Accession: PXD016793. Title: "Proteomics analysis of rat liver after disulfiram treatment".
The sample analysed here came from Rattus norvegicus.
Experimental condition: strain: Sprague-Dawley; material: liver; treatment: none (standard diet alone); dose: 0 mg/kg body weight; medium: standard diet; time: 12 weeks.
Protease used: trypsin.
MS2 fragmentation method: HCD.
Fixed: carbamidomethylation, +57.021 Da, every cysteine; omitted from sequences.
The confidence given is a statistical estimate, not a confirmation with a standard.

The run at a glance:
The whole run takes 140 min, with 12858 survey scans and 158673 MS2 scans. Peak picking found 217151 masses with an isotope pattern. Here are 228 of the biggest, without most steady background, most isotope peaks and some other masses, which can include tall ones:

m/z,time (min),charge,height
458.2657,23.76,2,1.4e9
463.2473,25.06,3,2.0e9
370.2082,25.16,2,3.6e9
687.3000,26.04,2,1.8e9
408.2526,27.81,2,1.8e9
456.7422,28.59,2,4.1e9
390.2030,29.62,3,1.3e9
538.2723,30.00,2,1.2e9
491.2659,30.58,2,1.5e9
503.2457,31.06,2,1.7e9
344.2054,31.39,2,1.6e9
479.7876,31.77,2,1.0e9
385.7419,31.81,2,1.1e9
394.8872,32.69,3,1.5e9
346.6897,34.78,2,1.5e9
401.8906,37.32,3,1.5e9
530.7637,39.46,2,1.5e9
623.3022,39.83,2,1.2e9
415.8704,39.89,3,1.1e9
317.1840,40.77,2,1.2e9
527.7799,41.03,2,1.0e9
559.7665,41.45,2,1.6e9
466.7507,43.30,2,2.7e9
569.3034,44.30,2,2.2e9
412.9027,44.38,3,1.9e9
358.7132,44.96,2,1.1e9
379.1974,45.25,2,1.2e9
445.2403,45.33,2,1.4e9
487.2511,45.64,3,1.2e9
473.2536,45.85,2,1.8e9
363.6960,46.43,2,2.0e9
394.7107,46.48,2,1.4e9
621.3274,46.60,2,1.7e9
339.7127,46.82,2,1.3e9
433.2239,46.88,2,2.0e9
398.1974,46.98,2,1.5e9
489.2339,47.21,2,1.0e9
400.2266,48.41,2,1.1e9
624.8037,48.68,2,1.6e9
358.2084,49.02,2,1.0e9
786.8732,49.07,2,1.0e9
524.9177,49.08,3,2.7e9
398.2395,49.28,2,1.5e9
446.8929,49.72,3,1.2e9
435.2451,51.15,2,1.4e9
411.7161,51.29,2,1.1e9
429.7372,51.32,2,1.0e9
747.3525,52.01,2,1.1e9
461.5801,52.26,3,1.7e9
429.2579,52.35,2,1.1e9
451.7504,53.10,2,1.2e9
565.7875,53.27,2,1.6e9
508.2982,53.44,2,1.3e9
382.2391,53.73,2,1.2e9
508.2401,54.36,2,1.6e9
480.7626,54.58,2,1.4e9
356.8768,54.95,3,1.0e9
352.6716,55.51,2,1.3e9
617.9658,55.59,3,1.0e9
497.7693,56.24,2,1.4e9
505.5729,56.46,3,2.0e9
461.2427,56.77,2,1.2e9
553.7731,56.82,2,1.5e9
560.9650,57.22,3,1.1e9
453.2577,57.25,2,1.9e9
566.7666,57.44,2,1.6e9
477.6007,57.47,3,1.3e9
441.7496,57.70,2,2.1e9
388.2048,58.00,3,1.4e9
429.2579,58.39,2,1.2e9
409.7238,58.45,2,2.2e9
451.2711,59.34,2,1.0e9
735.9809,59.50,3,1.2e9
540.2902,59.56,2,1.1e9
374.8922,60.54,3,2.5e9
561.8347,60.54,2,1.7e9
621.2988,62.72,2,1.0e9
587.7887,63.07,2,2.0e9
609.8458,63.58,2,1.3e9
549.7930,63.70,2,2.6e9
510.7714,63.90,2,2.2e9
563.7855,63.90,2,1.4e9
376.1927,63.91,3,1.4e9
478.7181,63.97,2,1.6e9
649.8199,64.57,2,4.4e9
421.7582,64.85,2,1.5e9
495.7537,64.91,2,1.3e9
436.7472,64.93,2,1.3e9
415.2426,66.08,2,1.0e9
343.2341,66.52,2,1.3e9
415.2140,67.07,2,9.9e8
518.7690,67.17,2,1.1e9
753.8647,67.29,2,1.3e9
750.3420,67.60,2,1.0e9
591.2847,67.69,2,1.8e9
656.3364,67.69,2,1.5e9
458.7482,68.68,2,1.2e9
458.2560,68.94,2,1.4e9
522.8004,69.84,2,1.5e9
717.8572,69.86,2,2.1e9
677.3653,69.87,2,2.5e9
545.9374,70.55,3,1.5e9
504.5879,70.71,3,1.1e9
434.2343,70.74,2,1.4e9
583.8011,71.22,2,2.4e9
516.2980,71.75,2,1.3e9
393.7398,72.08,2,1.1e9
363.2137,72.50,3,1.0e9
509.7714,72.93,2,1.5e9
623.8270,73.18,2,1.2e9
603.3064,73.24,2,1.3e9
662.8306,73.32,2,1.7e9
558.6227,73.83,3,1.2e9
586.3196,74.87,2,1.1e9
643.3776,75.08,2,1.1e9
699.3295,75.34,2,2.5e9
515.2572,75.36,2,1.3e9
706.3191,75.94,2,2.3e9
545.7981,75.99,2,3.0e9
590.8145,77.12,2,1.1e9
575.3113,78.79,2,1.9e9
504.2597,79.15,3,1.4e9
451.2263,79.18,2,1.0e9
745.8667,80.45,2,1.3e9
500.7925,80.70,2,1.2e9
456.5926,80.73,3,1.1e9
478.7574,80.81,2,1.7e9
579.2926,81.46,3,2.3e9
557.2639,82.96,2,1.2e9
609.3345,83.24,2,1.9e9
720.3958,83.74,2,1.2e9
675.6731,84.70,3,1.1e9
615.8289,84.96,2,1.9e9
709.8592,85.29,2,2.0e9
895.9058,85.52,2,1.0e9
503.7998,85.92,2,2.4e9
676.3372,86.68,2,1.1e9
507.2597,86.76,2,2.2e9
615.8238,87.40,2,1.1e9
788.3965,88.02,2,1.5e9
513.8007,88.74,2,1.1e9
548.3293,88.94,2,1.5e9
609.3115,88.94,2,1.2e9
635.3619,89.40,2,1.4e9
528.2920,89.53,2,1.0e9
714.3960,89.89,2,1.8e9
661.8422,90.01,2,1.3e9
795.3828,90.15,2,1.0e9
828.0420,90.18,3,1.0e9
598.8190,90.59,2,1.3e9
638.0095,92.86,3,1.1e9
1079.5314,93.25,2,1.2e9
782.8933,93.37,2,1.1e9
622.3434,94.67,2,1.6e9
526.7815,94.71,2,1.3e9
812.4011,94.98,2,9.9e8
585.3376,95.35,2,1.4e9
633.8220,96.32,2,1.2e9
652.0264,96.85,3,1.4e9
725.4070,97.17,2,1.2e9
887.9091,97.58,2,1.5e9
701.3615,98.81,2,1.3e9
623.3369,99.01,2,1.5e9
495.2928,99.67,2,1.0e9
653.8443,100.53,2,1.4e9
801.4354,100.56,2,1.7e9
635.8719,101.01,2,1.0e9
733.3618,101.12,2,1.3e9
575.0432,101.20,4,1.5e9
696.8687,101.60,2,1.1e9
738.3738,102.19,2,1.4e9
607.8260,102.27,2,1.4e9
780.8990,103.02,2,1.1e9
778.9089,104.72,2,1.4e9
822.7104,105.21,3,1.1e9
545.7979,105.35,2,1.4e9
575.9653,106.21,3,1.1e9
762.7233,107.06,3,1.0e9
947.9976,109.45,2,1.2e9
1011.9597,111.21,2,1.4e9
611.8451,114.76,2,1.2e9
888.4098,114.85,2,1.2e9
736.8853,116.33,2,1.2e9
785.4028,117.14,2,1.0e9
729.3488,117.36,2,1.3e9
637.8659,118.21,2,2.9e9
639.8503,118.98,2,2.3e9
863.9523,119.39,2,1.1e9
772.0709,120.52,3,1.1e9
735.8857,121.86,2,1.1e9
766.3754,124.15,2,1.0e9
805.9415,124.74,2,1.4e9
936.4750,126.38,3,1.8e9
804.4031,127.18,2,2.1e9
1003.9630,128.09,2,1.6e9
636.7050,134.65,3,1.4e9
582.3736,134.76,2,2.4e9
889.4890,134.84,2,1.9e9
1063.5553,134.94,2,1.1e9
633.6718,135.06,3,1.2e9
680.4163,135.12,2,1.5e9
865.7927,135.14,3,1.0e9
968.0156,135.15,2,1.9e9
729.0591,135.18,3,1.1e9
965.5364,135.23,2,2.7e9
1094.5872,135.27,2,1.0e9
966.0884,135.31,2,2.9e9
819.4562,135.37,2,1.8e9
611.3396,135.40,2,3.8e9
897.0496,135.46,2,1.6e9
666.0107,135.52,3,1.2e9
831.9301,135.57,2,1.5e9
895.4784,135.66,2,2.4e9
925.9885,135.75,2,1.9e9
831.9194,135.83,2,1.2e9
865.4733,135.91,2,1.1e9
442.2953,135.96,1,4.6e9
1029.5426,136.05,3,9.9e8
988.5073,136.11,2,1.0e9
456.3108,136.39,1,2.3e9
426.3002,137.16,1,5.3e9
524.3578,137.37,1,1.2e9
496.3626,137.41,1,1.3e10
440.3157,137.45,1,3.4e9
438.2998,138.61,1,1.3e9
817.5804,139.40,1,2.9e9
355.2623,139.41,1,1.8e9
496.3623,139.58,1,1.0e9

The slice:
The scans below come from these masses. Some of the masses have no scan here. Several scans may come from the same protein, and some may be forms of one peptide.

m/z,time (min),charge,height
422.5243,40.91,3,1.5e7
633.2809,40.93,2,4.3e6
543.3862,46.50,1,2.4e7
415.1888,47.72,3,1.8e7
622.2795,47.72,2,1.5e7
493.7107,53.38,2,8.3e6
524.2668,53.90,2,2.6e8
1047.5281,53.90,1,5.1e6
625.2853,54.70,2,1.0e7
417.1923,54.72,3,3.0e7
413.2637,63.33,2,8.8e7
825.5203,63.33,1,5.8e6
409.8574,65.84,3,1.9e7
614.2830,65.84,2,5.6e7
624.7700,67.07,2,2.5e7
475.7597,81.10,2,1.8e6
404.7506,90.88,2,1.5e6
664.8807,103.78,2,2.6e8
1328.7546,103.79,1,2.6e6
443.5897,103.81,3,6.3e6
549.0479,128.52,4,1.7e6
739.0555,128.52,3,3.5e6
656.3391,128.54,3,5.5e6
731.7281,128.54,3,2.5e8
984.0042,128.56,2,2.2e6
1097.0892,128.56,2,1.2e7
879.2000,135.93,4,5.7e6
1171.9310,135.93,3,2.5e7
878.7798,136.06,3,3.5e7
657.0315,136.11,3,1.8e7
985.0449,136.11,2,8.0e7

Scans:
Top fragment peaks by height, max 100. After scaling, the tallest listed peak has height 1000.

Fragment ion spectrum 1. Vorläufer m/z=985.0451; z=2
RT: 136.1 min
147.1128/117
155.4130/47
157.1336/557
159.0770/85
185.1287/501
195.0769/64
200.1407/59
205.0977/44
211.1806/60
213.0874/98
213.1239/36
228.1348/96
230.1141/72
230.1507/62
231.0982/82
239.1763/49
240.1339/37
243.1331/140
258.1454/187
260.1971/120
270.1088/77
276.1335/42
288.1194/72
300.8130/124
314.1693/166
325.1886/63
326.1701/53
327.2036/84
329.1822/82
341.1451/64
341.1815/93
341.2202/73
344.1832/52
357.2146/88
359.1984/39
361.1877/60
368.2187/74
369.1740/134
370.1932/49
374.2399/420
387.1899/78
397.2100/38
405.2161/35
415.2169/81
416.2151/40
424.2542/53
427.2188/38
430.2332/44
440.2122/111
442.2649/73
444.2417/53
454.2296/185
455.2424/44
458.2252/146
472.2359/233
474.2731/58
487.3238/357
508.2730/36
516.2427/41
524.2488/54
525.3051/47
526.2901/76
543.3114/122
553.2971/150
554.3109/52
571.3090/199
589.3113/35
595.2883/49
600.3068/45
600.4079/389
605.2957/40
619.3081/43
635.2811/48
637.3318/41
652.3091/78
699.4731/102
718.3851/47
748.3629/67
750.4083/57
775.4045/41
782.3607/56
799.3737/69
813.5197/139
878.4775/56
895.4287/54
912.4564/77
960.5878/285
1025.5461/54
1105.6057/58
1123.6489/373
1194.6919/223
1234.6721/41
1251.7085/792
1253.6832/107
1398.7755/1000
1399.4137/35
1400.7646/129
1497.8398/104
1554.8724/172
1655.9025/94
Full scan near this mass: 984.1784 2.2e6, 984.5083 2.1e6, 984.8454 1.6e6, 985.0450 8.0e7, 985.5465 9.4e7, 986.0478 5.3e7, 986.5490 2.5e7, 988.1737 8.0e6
Assigned peaks: 147.1128 = y1 +K; 260.1971 = y2 +L; 374.2399 = y3 +N; 487.3238 = y4 +I; 600.4079 = y5 +L; 699.4731 = y6 +V; 813.5197 = y7 +N; 960.5878 = y8 +F; 1123.6489 = y9 +Y; 1194.6919 = y10 +A; 1251.7085 = y11 +G; 1398.7755 = y12 +F; 1497.8398 = y13 +V; 1554.8724 = y14 +G; 1655.9025 = y15 +T; 185.1287 = b2 +AL; 314.1693 = b3 +E; 415.2169 = b4 +T; 472.2359 = b5 +G; 571.3090 = b6 +V; 718.3851 = b7 +F; 775.4045 = b8 +G; 357.2146 = y3-NH3; 1234.6721 = y11-NH3; 397.2100 = b4-H2O; 454.2296 = b5-H2O; 553.2971 = b6-H2O; 157.1336 = a2; 444.2417 = a5; 543.3114 = a6; 159.0770 = int TG; 200.1407 = int IN-CO; 205.0977 = int FG; 213.0874 = int ET-H2O; 228.1348 = int IN; 231.0982 = int ET; 240.1339 = int TGV-H2O; 243.1331 = int LE; 258.1454 = int TGV; 270.1088 = int ETG-H2O; 276.1335 = int FGA; 288.1194 = int ETG; 326.1701 = int LET-H2O; 327.2036 = int NVL; 341.2202 = int LIN; 344.1832 = int LET; 361.1877 = int FNV; 387.1899 = int ETGV; 405.2161 = int TGVF; 474.2731 = int FNVL; 524.2488 = int YFNV
Putative IDs:
1. ALETGVFGAYFNVLINLK	99%
Source protein: Formimidoyltransferase-cyclodeaminase (Ftcd, O88618)

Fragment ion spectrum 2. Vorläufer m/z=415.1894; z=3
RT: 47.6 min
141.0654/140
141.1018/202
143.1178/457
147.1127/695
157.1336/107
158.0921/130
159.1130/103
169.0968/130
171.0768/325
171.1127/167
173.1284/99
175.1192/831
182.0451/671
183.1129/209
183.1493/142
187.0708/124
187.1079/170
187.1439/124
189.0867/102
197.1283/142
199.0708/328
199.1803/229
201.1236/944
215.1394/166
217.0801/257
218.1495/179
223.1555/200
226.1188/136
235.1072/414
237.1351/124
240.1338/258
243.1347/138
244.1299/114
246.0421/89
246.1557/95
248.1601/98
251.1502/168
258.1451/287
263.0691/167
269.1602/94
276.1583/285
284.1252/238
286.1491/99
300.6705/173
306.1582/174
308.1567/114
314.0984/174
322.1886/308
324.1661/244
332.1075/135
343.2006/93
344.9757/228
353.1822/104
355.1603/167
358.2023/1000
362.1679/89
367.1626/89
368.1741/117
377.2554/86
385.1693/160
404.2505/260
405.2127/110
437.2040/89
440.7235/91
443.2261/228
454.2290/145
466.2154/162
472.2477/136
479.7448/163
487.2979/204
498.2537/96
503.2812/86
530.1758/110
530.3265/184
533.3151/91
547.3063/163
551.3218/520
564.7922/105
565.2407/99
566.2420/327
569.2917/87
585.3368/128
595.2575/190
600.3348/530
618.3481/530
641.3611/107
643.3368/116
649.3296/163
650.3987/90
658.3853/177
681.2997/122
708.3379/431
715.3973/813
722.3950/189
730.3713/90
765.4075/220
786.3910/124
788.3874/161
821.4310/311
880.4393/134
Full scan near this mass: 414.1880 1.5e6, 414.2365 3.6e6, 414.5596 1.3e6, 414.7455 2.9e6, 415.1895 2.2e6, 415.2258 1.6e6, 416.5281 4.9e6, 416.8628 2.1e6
Assigned peaks: 147.1127 = y1 +K; 276.1583 = y2 +E; 404.2505 = y3 +K; 551.3218 = y4 +F; 765.4075 = y6 +DV; 880.4393 = y7 +D; 440.7235 = y7++; 263.0691 = b2 +DM[+15.9949]; 258.1451 = y2-H2O; 199.0708 = b2-CH4SO; 530.1758 = b5-CH4SO
Putative IDs:
1. DM[+15.9949]TDDVFKEK	90%
Source protein: Formimidoyltransferase-cyclodeaminase (Ftcd, O88618)
Likely interfering peptide: IPADTLAK [z=2] - 218.1495 = y2; 498.2537 = b5; 547.3063 = y5; 618.3481 = y6; 715.3973 = y7

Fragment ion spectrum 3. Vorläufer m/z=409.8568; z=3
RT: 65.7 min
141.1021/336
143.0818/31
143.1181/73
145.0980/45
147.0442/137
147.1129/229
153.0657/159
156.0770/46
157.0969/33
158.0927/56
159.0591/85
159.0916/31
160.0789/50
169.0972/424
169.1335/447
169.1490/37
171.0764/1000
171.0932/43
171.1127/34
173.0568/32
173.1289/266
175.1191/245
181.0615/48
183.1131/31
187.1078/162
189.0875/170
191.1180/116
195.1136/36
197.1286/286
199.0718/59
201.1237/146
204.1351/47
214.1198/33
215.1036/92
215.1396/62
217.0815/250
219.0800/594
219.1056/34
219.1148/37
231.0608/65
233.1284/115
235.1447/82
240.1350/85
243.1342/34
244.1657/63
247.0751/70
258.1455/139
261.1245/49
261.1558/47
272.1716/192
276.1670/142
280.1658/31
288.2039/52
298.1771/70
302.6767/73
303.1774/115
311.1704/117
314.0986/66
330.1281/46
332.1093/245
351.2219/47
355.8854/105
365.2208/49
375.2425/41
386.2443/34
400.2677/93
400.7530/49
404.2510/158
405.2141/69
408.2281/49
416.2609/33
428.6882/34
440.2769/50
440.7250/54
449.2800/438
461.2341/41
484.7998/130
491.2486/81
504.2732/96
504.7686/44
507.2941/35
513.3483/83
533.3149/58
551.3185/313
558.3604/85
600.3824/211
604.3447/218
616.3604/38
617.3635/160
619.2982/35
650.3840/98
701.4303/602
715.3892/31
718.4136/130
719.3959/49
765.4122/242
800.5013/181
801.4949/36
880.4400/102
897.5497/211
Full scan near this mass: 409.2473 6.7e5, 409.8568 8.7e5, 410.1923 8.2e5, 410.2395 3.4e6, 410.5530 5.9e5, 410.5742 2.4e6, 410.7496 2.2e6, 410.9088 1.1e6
Compared with scan 2, the neutral mass is about 16.00 Da lighter. Shared peaks include scan 2's y1, y3, y4, y6, y7 and y7++. Moved by the same mass: that scan's b2 to 247.0751.
Assigned peaks: 147.1129 = y1 +K; 404.2510 = y3 +KE; 551.3185 = y4 +F; 650.3840 = y5 +V; 765.4122 = y6 +D; 880.4400 = y7 +D; 440.7250 = y7++; 491.2486 = y8++ +T; 247.0751 = b2 +DM; 258.1455 = y2-H2O; 386.2443 = y3-H2O; 219.0800 = a2
Putative IDs:
1. DMTDDVFKEK	99%
Source protein: Formimidoyltransferase-cyclodeaminase (Ftcd, O88618)

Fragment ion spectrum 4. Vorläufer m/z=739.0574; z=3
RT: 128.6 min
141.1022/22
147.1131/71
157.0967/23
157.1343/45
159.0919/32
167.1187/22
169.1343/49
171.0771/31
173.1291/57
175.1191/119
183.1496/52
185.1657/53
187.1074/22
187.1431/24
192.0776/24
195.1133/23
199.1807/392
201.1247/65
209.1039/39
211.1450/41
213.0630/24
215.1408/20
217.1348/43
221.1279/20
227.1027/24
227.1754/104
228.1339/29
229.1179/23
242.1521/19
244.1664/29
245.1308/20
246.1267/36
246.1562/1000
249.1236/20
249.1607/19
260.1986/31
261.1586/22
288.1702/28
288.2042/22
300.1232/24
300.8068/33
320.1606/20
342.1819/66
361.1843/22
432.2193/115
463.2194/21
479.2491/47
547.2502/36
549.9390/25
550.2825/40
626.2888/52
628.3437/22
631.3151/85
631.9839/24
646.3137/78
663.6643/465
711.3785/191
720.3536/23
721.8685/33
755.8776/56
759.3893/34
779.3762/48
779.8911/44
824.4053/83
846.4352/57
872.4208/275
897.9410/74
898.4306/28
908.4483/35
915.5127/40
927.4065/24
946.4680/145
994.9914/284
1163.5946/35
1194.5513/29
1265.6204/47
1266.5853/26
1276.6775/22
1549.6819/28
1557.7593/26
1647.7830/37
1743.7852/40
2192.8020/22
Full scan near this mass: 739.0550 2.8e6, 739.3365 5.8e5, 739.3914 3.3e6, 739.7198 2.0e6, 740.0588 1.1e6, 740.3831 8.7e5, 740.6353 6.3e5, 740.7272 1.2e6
Assigned peaks: no ion series assigned
Putative IDs: none found

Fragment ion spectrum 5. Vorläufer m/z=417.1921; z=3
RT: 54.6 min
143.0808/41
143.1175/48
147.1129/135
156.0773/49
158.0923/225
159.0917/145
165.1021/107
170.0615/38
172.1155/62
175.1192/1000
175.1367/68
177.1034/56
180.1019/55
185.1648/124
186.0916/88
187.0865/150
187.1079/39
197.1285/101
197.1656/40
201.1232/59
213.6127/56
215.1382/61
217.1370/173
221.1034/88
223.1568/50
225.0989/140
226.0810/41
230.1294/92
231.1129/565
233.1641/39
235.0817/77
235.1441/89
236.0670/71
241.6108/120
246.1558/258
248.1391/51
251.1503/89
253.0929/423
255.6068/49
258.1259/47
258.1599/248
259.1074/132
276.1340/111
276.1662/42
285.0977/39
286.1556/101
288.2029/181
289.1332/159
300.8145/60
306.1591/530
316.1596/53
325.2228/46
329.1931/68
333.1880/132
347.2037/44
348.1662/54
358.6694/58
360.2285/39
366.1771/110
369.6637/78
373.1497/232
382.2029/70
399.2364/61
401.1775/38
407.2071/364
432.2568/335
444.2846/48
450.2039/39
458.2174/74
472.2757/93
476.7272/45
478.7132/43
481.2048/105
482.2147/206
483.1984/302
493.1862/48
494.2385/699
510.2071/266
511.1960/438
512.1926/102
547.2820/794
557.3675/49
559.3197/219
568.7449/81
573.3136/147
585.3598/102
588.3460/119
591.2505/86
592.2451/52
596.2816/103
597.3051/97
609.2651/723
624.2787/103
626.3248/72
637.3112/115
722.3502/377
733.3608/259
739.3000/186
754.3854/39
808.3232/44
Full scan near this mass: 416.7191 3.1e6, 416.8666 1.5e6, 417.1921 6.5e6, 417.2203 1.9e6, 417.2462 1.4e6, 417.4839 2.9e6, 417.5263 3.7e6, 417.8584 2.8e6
Assigned peaks: 175.1192 = y1 +R; 306.1591 = y2 +M; 407.2071 = y3 +T; 494.2385 = y4 +S; 609.2651 = y5 +D; 722.3502 = y6 +L; 276.1340 = b2 +QF; 158.0923 = y1-NH3; 289.1332 = y2-NH3; 591.2505 = y5-H2O; 592.2451 = y5-NH3; 478.7132 = y8-H2O++; 258.1259 = b2-H2O; 259.1074 = b2-NH3; 373.1497 = b3-H2O; 510.2071 = b4-H2O; 511.1960 = b4-NH3; 255.6068 = b4-H2O++; 624.2787 = b5-NH3; 739.3000 = b6-NH3; 369.6637 = b6-H2O++; 248.1391 = a2; 223.1568 = int HL-CO; 225.0989 = int DH-CO; 251.1503 = int HL; 253.0929 = int DH; 366.1771 = int DHL; 481.2048 = int DHLD
Putative IDs:
1. QFDHLDSTMR	99%
Source protein: Formimidoyltransferase-cyclodeaminase (Ftcd, O88618)

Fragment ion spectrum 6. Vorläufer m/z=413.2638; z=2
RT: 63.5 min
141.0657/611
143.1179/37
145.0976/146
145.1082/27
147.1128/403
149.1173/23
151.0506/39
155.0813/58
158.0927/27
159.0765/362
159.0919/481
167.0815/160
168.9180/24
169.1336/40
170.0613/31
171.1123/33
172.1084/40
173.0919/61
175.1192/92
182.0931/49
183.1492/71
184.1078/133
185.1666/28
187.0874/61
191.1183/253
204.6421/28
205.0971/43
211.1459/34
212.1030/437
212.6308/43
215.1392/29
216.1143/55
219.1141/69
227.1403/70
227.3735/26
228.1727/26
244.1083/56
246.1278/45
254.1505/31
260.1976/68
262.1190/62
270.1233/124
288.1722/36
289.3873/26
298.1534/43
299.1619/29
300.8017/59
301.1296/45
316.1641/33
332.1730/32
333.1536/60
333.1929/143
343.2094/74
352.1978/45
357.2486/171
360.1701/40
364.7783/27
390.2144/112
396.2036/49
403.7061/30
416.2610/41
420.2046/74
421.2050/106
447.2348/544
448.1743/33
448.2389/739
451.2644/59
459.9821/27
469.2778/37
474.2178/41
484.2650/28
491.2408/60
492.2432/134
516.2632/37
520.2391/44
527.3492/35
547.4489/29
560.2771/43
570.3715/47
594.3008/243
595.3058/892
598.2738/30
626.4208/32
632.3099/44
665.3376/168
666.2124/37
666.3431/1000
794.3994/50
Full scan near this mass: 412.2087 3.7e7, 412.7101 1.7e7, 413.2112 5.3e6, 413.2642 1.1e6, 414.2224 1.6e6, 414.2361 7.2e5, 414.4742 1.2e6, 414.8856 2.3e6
Assigned peaks: 147.1128 = y1 +K; 260.1976 = y2 +L; 357.2486 = y3 +P; 527.3492 = y5 +AV; 626.4208 = y6 +V; 469.2778 = b5; 182.0931 = b2-H2O; 352.1978 = b4-H2O; 451.2644 = b5-H2O; 172.1084 = a2
Putative IDs:
1. QAVAVPLK	90%
Source protein: Formimidoyltransferase-cyclodeaminase (Ftcd, O88618)
Likely interfering peptide: GTAFGGWK [z=2] - 159.0765 = b2; 333.1929 = y2; 390.2144 = y3; 447.2348 = y4; 594.3008 = y5; 665.3376 = y6

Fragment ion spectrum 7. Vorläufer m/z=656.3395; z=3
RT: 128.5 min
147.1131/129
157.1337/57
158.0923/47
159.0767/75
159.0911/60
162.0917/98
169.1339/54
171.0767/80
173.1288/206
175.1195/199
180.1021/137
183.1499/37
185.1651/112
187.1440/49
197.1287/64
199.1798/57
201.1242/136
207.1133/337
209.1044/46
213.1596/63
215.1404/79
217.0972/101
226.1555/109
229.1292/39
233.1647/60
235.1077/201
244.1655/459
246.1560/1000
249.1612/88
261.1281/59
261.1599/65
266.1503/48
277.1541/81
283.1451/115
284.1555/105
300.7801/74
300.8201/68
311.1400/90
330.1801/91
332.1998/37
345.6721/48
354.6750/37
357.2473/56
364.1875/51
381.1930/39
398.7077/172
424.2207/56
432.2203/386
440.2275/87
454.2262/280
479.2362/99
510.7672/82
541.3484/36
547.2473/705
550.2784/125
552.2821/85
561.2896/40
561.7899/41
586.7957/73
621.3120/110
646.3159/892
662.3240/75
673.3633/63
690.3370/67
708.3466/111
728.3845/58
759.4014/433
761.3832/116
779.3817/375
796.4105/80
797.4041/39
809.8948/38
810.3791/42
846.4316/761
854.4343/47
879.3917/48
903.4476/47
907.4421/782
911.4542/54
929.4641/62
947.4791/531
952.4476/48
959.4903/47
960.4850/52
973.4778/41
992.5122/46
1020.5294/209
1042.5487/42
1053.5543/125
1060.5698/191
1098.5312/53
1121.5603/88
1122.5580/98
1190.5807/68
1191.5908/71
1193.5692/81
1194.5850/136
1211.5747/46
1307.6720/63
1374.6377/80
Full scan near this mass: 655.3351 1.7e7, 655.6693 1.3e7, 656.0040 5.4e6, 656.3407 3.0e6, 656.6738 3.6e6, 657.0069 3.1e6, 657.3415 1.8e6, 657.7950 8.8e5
Assigned peaks: 175.1195 = y1 +R; 246.1560 = y2 +A; 432.2203 = y4 +AD; 547.2473 = y5 +D; 646.3159 = y6 +V; 759.4014 = y7 +L; 846.4316 = y8 +S; 947.4791 = y9 +T; 1060.5698 = y10 +L; 479.2362 = b4; 550.2784 = b5 +A; 621.3120 = b6 +A; 708.3466 = b7 +S; 354.6750 = b7++; 779.3817 = b8 +A; 907.4421 = b9 +Q; 454.2262 = b9++; 1020.5294 = b10 +L; 510.7672 = b10++; 1121.5603 = b11 +T; 561.2896 = b11++; 158.0923 = y1-NH3; 229.1292 = y2-NH3; 929.4641 = y9-H2O; 1042.5487 = y10-H2O; 690.3370 = b7-H2O; 345.6721 = b7-H2O++; 761.3832 = b8-H2O; 381.1930 = b8-H2O++; 552.2821 = b11-H2O++; 1190.5807 = b12-H2O; 1191.5908 = b12-NH3; 159.0767 = int AS; 173.1288 = int SL-CO; 185.1651 = int LV-CO; 187.1440 = int LT-CO; 197.1287 = int LT-H2O; 201.1242 = int SL; 209.1044 = int HA; 213.1596 = int LV; 215.1404 = int LT; 561.7899 = b11++ 13C; 1122.5580 = b11 13C
Putative IDs:
1. PPFHAASAQLTSLVDADAR	99%
Source protein: Formimidoyltransferase-cyclodeaminase (Ftcd, O88618)

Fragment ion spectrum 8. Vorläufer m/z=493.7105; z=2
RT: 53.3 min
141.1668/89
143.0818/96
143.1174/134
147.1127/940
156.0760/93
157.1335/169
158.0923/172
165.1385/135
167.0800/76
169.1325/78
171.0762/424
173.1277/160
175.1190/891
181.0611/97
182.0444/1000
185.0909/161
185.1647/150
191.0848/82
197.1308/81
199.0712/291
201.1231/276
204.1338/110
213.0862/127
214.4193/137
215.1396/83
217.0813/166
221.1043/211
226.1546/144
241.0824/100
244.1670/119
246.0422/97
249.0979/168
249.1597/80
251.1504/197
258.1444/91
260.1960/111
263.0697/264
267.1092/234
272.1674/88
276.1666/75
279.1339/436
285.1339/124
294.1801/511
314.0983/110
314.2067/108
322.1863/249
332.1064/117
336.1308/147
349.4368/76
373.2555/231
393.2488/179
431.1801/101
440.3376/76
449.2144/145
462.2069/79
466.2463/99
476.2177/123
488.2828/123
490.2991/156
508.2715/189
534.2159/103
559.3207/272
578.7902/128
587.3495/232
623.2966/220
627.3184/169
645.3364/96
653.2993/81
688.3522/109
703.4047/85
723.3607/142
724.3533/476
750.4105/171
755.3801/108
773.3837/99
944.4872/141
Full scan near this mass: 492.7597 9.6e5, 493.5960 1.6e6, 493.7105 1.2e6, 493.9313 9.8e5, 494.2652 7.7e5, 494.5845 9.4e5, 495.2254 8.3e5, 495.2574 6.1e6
Against scan 2, the neutral mass is about 257.14 Da lighter. Shared peaks include scan 2's b2 and y1. Shifted by that mass: that scan's y4 to 294.1801 (y2 here), y6 to 508.2715 (y4 here), y7 to 623.2966 (y5 here).
Assigned peaks: 147.1127 = y1 +K; 294.1801 = y2 +F; 393.2488 = y3 +V; 508.2715 = y4 +D; 623.2966 = y5 +D; 724.3533 = y6 +T; 263.0697 = b2 +DM[+15.9949]; 199.0712 = b2-CH4SO
Putative IDs:
1. DM[+15.9949]TDDVFK	99%
Source protein: Formimidoyltransferase-cyclodeaminase (Ftcd, O88618)
Likely interfering peptide: KPPPDGHYVDVVR [z=3] - 175.1190 = y1; 226.1546 = b2; 373.2555 = y3; 488.2828 = y4; 587.3495 = y5; 750.4105 = y6; 944.4872 = y8

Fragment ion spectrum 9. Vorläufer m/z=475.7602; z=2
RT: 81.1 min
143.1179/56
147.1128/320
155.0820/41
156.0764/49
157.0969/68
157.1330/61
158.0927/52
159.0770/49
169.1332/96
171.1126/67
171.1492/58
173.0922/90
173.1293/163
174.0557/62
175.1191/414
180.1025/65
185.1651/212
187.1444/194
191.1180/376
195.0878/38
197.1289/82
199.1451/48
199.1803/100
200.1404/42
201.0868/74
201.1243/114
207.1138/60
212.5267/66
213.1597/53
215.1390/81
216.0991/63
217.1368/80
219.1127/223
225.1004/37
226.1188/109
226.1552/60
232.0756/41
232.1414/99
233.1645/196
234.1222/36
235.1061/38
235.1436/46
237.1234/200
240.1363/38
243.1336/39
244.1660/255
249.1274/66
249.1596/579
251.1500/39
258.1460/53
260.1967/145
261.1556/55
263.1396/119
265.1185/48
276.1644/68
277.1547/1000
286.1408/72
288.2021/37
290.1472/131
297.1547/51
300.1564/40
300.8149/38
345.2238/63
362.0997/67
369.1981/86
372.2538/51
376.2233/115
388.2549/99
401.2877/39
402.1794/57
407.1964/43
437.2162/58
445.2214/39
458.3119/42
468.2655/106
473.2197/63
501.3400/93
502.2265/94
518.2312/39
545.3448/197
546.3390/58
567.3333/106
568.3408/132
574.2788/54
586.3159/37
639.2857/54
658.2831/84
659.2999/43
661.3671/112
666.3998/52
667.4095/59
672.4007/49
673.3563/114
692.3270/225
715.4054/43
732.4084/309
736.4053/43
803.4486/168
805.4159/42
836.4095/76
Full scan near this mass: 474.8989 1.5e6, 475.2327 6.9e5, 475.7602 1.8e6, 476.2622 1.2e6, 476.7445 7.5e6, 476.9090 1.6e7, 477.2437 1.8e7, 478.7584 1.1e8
Assigned peaks: 147.1128 = y1 +K; 260.1967 = y2 +I; 388.2549 = y4 +GA; 501.3400 = y5 +L; 661.3671 = y6 +C; 732.4084 = y7 +A; 803.4486 = y8 +A; 219.1127 = b2 +FA; 290.1472 = b3 +A; 191.1180 = a2
Putative IDs:
1. FAACLGAIK	99%
Source protein: Formimidoyltransferase-cyclodeaminase (Ftcd, O88618)

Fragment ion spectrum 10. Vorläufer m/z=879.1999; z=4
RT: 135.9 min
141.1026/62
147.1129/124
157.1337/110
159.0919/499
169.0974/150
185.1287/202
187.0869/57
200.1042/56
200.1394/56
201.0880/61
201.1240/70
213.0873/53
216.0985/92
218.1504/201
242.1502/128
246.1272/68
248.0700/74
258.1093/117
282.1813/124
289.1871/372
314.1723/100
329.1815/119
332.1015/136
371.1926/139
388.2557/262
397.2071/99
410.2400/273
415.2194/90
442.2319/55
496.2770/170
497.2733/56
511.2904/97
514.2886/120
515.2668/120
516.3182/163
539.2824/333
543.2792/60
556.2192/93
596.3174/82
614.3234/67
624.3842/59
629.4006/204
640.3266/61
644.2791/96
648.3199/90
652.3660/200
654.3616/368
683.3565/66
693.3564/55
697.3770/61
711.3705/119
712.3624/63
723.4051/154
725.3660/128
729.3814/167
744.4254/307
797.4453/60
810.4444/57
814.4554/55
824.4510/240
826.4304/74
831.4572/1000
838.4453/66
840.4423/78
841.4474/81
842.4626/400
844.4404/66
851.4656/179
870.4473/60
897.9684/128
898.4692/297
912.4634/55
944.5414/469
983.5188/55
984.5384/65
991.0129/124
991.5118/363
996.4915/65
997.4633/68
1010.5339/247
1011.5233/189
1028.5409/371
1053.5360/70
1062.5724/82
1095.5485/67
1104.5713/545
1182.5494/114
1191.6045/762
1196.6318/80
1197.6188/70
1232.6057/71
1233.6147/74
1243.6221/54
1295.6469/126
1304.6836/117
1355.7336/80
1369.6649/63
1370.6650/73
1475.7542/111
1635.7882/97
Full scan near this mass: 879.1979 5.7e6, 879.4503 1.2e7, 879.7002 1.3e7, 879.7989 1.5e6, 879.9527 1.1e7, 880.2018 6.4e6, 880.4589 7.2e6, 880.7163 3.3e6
Assigned peaks: 147.1129 = y1 +K; 218.1504 = y2 +A; 289.1871 = y3 +A; 388.2557 = y4 +V; 516.3182 = y5 +Q; 629.4006 = y6 +L; 744.4254 = y7 +D; 831.4572 = y8 +S; 944.5414 = y9 +L; 1104.5713 = y10 +C; 1191.6045 = y11 +S; 1304.6836 = y12 +L; 1475.7542 = y14 +GN; 1635.7882 = y15 +C; 1243.6221 = y23++; 185.1287 = b2 +LA; 314.1723 = b3 +E; 415.2194 = b4 +T; 514.2886 = b5 +V; 729.3814 = b7 +SQ; 842.4626 = b8 +L; 1028.5409 = b9 +W; 1196.6318 = b11 +PA; 200.1394 = y2-H2O; 201.1240 = y2-NH3; 397.2071 = b4-H2O; 496.2770 = b5-H2O; 711.3705 = b7-H2O; 824.4510 = b8-H2O; 1010.5339 = b9-H2O; 1011.5233 = b9-NH3; 157.1337 = a2; 141.1026 = int PA-CO; 169.0974 = int PA; 200.1042 = int AQ; 201.0880 = int AE; 216.0985 = int SQ; 242.1502 = int QL; 248.0700 = int SC; 258.1093 = int QE; 282.1813 = int PAL; 329.1815 = int SQL; 332.1015 = int CGN; 371.1926 = int LQE; 410.2400 = int PALQ; 442.2319 = int ALQE; 539.2824 = int PALQE; 652.3660 = int PALQEL; 159.0919 = W immonium
Putative IDs:
1. LAETVSQLWPALQELAQCGNLSCLSDLQVAAK	99%
Source protein: Formimidoyltransferase-cyclodeaminase (Ftcd, O88618)

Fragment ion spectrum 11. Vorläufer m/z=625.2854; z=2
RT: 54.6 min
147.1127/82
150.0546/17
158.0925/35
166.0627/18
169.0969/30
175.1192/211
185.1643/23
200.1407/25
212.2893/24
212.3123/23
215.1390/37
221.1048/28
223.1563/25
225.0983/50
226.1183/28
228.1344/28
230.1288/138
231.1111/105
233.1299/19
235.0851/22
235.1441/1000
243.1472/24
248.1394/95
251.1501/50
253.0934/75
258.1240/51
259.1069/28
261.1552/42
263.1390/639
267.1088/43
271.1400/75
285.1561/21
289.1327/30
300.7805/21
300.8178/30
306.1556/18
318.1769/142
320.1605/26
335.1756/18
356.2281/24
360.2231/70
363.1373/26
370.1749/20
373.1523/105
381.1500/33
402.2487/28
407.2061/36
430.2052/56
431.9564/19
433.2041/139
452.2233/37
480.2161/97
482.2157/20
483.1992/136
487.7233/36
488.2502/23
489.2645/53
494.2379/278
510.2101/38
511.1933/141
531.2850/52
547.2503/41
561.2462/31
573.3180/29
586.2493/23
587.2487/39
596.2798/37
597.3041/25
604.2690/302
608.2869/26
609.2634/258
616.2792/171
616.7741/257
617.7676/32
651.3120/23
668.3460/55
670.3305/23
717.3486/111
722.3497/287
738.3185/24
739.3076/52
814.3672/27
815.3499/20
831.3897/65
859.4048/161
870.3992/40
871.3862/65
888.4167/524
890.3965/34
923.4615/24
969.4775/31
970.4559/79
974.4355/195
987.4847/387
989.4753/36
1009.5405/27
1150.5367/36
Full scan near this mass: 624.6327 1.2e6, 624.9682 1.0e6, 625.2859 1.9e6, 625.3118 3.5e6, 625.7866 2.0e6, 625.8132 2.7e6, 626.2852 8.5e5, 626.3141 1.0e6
The same neutral mass as scan 5, in a different charge state and at about the same time. The peaks in common include that scan's y1, y2, y3, y4, y5 and y6.
Assigned peaks: 175.1192 = y1 +R; 306.1556 = y2 +M; 407.2061 = y3 +T; 494.2379 = y4 +S; 609.2634 = y5 +D; 722.3497 = y6 +L; 859.4048 = y7 +H; 430.2052 = y7++; 974.4355 = y8 +D; 487.7233 = y8++; 561.2462 = y9++ +F; 158.0925 = y1-NH3; 289.1327 = y2-NH3; 258.1240 = b2-H2O; 259.1069 = b2-NH3; 373.1523 = b3-H2O; 510.2101 = b4-H2O; 511.1933 = b4-NH3; 738.3185 = b6-H2O; 739.3076 = b6-NH3; 248.1394 = a2; 616.2792 = p-H2O++; 616.7741 = p-NH3++
Putative IDs:
1. QFDHLDSTMR	99%
Source protein: Formimidoyltransferase-cyclodeaminase (Ftcd, O88618)

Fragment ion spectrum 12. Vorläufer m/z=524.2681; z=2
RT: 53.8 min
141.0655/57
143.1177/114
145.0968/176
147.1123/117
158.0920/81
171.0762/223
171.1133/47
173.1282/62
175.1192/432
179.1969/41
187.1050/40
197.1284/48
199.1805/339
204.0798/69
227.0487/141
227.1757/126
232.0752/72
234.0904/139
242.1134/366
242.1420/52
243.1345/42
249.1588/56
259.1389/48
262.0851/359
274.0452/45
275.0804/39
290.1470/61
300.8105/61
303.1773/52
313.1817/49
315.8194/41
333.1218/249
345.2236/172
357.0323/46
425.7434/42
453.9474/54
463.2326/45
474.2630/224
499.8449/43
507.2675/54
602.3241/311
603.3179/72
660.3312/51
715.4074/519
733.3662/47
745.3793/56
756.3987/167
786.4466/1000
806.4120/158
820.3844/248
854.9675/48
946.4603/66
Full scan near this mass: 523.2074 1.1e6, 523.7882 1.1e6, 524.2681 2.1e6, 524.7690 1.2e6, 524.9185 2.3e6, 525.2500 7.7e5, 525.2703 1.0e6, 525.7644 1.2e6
Assigned peaks: 175.1192 = y1 +R; 345.2236 = y3 +GL; 474.2630 = y4 +E; 602.3241 = y5 +Q; 715.4074 = y6 +L; 786.4466 = y7 +A; 262.0851 = b2 +TC; 333.1218 = b3 +A; 158.0920 = y1-NH3; 234.0904 = a2; 143.1177 = int GL-CO; 171.1133 = int GL; 204.0798 = int CA-CO; 232.0752 = int CA
Putative IDs:
1. TCALQEGLR	99%
Source protein: Formimidoyltransferase-cyclodeaminase (Ftcd, O88618)

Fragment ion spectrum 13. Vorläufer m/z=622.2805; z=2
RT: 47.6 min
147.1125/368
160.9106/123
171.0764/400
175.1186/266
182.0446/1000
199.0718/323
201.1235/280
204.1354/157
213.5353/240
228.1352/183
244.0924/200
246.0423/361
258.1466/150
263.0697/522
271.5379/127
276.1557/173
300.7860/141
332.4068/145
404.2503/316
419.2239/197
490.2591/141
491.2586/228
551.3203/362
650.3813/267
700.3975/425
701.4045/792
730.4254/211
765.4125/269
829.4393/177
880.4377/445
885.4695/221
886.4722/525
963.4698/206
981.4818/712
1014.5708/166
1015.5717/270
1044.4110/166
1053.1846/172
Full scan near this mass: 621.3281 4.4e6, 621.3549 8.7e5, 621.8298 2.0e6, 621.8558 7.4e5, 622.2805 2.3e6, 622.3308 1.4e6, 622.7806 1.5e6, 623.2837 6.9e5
Same neutral mass as scan 2, in a different charge state and at about the same time. Shared peaks include that scan's b2, y1, y2, y3, y4, y6 and y7.
Assigned peaks: 147.1125 = y1 +K; 276.1557 = y2 +E; 404.2503 = y3 +K; 551.3203 = y4 +F; 650.3813 = y5 +V; 765.4125 = y6 +D; 880.4377 = y7 +D; 981.4818 = y8 +T; 263.0697 = b2 +DM[+15.9949]; 258.1466 = y2-H2O; 963.4698 = y8-H2O; 199.0718 = b2-CH4SO
Putative IDs:
1. DM[+15.9949]TDDVFKEK	99%
Source protein: Formimidoyltransferase-cyclodeaminase (Ftcd, O88618)

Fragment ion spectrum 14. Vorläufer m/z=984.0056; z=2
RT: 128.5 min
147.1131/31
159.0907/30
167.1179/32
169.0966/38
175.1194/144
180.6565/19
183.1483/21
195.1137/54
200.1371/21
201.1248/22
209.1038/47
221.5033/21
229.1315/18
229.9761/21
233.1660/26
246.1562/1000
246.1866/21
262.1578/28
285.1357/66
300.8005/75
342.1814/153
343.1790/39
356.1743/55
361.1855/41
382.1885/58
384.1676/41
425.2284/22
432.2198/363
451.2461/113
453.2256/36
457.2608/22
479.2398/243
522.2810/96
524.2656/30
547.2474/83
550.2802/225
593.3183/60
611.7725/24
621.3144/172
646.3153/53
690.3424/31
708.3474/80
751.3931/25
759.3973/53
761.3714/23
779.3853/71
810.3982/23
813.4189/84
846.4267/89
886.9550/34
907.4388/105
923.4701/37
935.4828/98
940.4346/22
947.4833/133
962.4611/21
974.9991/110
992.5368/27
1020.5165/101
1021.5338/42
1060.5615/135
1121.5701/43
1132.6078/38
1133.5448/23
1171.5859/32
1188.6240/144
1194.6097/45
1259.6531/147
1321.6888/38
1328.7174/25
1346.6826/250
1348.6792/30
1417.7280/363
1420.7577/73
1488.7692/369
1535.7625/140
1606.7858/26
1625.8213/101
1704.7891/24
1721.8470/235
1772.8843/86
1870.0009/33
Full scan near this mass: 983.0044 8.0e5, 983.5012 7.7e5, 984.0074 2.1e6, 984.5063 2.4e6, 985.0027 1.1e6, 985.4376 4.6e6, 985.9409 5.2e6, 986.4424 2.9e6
The same neutral mass as scan 7, at another charge and at about the same time. Recurring here: scan 7's y2, y4, y5, y6, y7, y8, y9 and y10.
Assigned peaks: 175.1194 = y1 +R; 246.1562 = y2 +A; 361.1855 = y3 +D; 432.2198 = y4 +A; 547.2474 = y5 +D; 646.3153 = y6 +V; 759.3973 = y7 +L; 846.4267 = y8 +S; 947.4833 = y9 +T; 1060.5615 = y10 +L; 1188.6240 = y11 +Q; 1259.6531 = y12 +A; 1346.6826 = y13 +S; 1417.7280 = y14 +A; 1488.7692 = y15 +A; 1625.8213 = y16 +H; 813.4189 = y16++; 1772.8843 = y17 +F; 886.9550 = y17++; 935.4828 = y18++ +P; 195.1137 = b2 +PP; 342.1814 = b3 +F; 479.2398 = b4 +H; 550.2802 = b5 +A; 621.3144 = b6 +A; 708.3474 = b7 +S; 779.3853 = b8 +A; 907.4388 = b9 +Q; 1020.5165 = b10 +L; 1121.5701 = b11 +T; 1321.6888 = b13 +SL; 1420.7577 = b14 +V; 1535.7625 = b15 +D; 1721.8470 = b17 +AD; 229.1315 = y2-NH3; 343.1790 = y3-H2O; 522.2810 = y10-NH3++; 1171.5859 = y11-NH3; 690.3424 = b7-H2O; 761.3714 = b8-H2O; 167.1179 = a2; 451.2461 = a4; 593.3183 = a6; 751.3931 = a8; 992.5368 = a10; 974.9991 = p-H2O++; 201.1248 = int SL; 209.1038 = int HA; 285.1357 = int FH; 356.1743 = int FHA; 382.1885 = int PFH; 453.2256 = int PFHA; 524.2656 = int PFHAA
Putative IDs:
1. PPFHAASAQLTSLVDADAR	99%
Source protein: Formimidoyltransferase-cyclodeaminase (Ftcd, O88618)

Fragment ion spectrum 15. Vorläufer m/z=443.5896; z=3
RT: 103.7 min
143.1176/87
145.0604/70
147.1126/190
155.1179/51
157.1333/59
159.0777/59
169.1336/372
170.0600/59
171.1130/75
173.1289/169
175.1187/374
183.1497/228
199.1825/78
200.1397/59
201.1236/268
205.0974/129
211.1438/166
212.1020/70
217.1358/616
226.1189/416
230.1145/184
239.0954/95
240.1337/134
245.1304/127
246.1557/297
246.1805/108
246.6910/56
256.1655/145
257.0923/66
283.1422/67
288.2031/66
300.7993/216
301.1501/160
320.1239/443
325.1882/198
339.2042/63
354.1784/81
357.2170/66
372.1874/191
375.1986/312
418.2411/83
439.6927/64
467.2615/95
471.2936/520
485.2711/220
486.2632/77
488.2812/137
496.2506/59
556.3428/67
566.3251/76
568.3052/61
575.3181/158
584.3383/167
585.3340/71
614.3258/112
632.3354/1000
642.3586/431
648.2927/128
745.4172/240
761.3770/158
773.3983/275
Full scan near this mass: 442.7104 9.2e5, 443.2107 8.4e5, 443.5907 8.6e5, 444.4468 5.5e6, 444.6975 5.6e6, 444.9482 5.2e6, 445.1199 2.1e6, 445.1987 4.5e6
Assigned peaks: 175.1187 = y1 +R; 246.1557 = y2 +A; 375.1986 = y3 +E; 488.2812 = y4 +L; 575.3181 = y5 +S; 632.3354 = y6 +G; 745.4172 = y7 +L; 230.1145 = b2 +TQ; 301.1501 = b3 +A; 372.1874 = b4 +A; 485.2711 = b5 +L; 584.3383 = b6 +V; 614.3258 = y6-H2O; 212.1020 = b2-H2O; 283.1422 = b3-H2O; 354.1784 = b4-H2O; 467.2615 = b5-H2O; 566.3251 = b6-H2O; 556.3428 = a6; 256.1655 = int AAL
Putative IDs:
1. TQAALVLGSLEAR	99%
Source protein: Formimidoyltransferase-cyclodeaminase (Ftcd, O88618)

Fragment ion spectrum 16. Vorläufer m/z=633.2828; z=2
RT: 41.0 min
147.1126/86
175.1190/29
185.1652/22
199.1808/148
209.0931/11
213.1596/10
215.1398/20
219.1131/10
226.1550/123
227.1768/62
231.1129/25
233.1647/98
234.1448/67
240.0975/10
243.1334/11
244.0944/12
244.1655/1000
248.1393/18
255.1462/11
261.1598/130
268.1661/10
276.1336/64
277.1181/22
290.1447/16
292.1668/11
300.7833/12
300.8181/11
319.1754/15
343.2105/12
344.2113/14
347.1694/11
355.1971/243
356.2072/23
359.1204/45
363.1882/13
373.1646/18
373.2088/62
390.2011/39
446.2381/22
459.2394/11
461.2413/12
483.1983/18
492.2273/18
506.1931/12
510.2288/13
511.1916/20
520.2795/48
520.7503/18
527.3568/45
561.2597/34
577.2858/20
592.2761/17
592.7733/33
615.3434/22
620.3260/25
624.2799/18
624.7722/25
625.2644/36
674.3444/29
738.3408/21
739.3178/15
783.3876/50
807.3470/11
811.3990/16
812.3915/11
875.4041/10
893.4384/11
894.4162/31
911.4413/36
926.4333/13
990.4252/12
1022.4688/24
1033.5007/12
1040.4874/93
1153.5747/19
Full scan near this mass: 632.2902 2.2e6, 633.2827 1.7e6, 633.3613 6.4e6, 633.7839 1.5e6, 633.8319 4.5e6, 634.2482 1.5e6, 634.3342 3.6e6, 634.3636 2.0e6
Relative to scan 11, the neutral mass is about 15.99 Da heavier. Recurring here: that scan's y1. Shifted by that mass: scan 11's y4 to 510.2288, y5 to 625.2644, y6 to 738.3408, y7 to 875.4041, y8 to 990.4252.
Assigned peaks: 175.1190 = y1 +R; 510.2288 = y4 +STM[+15.9949]; 625.2644 = y5 +D; 738.3408 = y6 +L; 875.4041 = y7 +H; 990.4252 = y8 +D; 276.1336 = b2 +QF; 446.2381 = y4-CH4SO; 492.2273 = y4-H2O; 561.2597 = y5-CH4SO; 674.3444 = y6-CH4SO; 811.3990 = y7-CH4SO; 926.4333 = y8-CH4SO; 511.1916 = b4-NH3; 739.3178 = b6-NH3; 248.1393 = a2; 624.2799 = p-H2O++; 624.7722 = p-NH3++
Putative IDs:
1. QFDHLDSTM[+15.9949]R	90%
Source protein: Formimidoyltransferase-cyclodeaminase (Ftcd, O88618)

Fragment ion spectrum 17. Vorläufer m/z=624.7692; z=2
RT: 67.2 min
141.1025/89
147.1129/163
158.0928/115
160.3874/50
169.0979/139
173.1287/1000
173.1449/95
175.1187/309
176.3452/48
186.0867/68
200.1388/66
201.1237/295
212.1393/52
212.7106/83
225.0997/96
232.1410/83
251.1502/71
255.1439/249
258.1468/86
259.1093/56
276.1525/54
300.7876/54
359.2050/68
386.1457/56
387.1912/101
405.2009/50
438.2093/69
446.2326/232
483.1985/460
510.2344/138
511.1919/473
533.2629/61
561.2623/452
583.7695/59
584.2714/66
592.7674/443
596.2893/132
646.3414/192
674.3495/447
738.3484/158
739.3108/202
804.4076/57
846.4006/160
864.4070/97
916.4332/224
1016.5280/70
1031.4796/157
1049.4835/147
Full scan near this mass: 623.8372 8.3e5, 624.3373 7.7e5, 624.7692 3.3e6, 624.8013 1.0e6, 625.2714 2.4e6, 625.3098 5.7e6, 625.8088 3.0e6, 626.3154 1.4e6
Relative to scan 16, this peptide measures about 17.03 Da lighter. Recurring here: that scan's y1, y4 and y6. Moved by the same mass: that scan's b2 to 259.1093.
Assigned peaks: 175.1187 = y1 +R; 510.2344 = y4 +STM[+15.9949]; 738.3484 = y6 +LD; 438.2093 = y7++ +H; 259.1093 = b2 +[-17.0265]-QF; 511.1919 = b4 +DH; 739.3108 = b6 +LD; 158.0928 = y1-NH3; 359.2050 = y3-CH4SO; 561.2623 = y5-CH4SO; 674.3495 = y6-CH4SO; 483.1985 = a4
Putative IDs:
1. [-17.0265]-QFDHLDSTM[+15.9949]R	99%
Source protein: Formimidoyltransferase-cyclodeaminase (Ftcd, O88618)

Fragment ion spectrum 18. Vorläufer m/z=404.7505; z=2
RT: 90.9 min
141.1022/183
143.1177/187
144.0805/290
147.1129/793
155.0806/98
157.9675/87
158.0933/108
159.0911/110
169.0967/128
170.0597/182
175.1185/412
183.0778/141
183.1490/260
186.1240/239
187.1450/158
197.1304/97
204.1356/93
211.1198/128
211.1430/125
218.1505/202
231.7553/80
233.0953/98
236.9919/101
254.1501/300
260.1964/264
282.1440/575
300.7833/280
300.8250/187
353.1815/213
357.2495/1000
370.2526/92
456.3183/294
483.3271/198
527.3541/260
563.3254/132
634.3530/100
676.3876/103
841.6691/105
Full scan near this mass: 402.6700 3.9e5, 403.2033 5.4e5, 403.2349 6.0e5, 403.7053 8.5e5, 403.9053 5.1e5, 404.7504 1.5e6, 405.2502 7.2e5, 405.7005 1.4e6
Against scan 6, the neutral mass is about 17.03 Da lighter. Recurring here: that scan's y1, y2, y3 and y5.
Assigned peaks: 147.1129 = y1 +K; 260.1964 = y2 +L; 357.2495 = y3 +P; 456.3183 = y4 +V; 527.3541 = y5 +A; 183.0778 = b2 +[-17.0265]-QA; 282.1440 = b3 +V; 353.1815 = b4 +A; 155.0806 = a2; 254.1501 = a3; 183.1490 = int PL-CO; 197.1304 = int VP; 211.1430 = int PL
Putative IDs:
1. [-17.0265]-QAVAVPLK	99%
Source protein: Formimidoyltransferase-cyclodeaminase (Ftcd, O88618)

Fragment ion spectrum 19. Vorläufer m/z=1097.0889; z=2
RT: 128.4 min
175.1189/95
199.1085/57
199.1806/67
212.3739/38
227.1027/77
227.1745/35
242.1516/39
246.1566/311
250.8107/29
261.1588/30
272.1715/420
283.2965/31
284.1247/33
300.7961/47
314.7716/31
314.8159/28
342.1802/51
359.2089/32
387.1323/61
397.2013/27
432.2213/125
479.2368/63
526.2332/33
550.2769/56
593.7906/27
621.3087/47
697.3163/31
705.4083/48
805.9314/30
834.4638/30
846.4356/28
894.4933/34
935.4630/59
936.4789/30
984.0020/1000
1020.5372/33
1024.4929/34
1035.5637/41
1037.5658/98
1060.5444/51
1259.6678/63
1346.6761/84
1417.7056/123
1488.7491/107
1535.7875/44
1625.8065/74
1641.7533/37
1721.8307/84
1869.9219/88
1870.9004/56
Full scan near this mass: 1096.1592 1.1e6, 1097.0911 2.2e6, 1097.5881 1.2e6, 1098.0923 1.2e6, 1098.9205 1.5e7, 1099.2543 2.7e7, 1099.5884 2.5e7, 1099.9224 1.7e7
Compared with scan 7, this peptide measures about 226.17 Da heavier. The two peak together, so the shorter may have broken off the longer in the ion source. The peaks in common include that scan's y1, y2, y4 and y8. Moved by the same mass: that scan's b4 to 705.4083 (b6 here).
Assigned peaks: 175.1189 = y1 +R; 246.1566 = y2 +A; 432.2213 = y4 +AD; 846.4356 = y8; 1060.5444 = y10 +LT; 1259.6678 = y12 +AQ; 1346.6761 = y13 +S; 1417.7056 = y14 +A; 1488.7491 = y15 +A; 1625.8065 = y16 +H; 1869.9219 = y18 +PF; 935.4630 = y18++; 984.0020 = y19++ +P; 227.1745 = b2 +LI; 705.4083 = b6; 199.1806 = a2; 342.1802 = int PPF; 479.2368 = int PPFH; 550.2769 = int PPFHA; 621.3087 = int PPFHAA
Putative IDs:
1. LIPPFHAASAQLTSLVDADAR	99%
Source protein: Formimidoyltransferase-cyclodeaminase (Ftcd, O88618)

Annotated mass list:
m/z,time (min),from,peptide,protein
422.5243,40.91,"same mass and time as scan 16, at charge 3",QFDHLDSTM[+15.9949]R,Ftcd
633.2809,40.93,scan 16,QFDHLDSTM[+15.9949]R,Ftcd
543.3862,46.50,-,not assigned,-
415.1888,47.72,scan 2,DM[+15.9949]TDDVFKEK,Ftcd
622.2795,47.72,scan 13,DM[+15.9949]TDDVFKEK,Ftcd
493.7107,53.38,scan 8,DM[+15.9949]TDDVFK,Ftcd
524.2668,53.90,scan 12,TCALQEGLR,Ftcd
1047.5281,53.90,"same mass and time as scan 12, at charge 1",TCALQEGLR,Ftcd
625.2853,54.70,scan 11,QFDHLDSTMR,Ftcd
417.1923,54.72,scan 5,QFDHLDSTMR,Ftcd
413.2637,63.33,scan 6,QAVAVPLK,Ftcd
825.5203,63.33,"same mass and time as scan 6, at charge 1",QAVAVPLK,Ftcd
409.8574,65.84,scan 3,DMTDDVFKEK,Ftcd
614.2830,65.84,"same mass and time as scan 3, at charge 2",DMTDDVFKEK,Ftcd
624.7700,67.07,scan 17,[-17.0265]-QFDHLDSTM[+15.9949]R,Ftcd
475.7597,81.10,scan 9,FAACLGAIK,Ftcd
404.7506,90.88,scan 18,[-17.0265]-QAVAVPLK,Ftcd
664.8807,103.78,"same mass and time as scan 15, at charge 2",TQAALVLGSLEAR,Ftcd
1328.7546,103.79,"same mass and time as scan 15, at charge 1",TQAALVLGSLEAR,Ftcd
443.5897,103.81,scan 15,TQAALVLGSLEAR,Ftcd
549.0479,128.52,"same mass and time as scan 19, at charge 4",LIPPFHAASAQLTSLVDADAR,Ftcd
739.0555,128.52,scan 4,not assigned,-
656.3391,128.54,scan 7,PPFHAASAQLTSLVDADAR,Ftcd
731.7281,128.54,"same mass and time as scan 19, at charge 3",LIPPFHAASAQLTSLVDADAR,Ftcd
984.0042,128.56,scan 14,PPFHAASAQLTSLVDADAR,Ftcd
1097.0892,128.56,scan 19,LIPPFHAASAQLTSLVDADAR,Ftcd
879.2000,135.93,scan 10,LAETVSQLWPALQELAQCGNLSCLSDLQVAAK,Ftcd
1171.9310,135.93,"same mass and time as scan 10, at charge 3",LAETVSQLWPALQELAQCGNLSCLSDLQVAAK,Ftcd
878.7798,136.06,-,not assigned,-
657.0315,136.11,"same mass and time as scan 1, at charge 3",ALETGVFGAYFNVLINLK,Ftcd
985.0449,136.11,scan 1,ALETGVFGAYFNVLINLK,Ftcd

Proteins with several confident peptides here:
- Scans 1, 2, 3, 5, 6, 7, 8, 9, 10, 11, 12, 13, 14, 15, 16, 17, 18 and 19: 11 peptides of Formimidoyltransferase-cyclodeaminase (Ftcd, O88618). These scans cover residues 383-392, 394-414, 416-424, 437-513 and 527-539 of its 541 residues.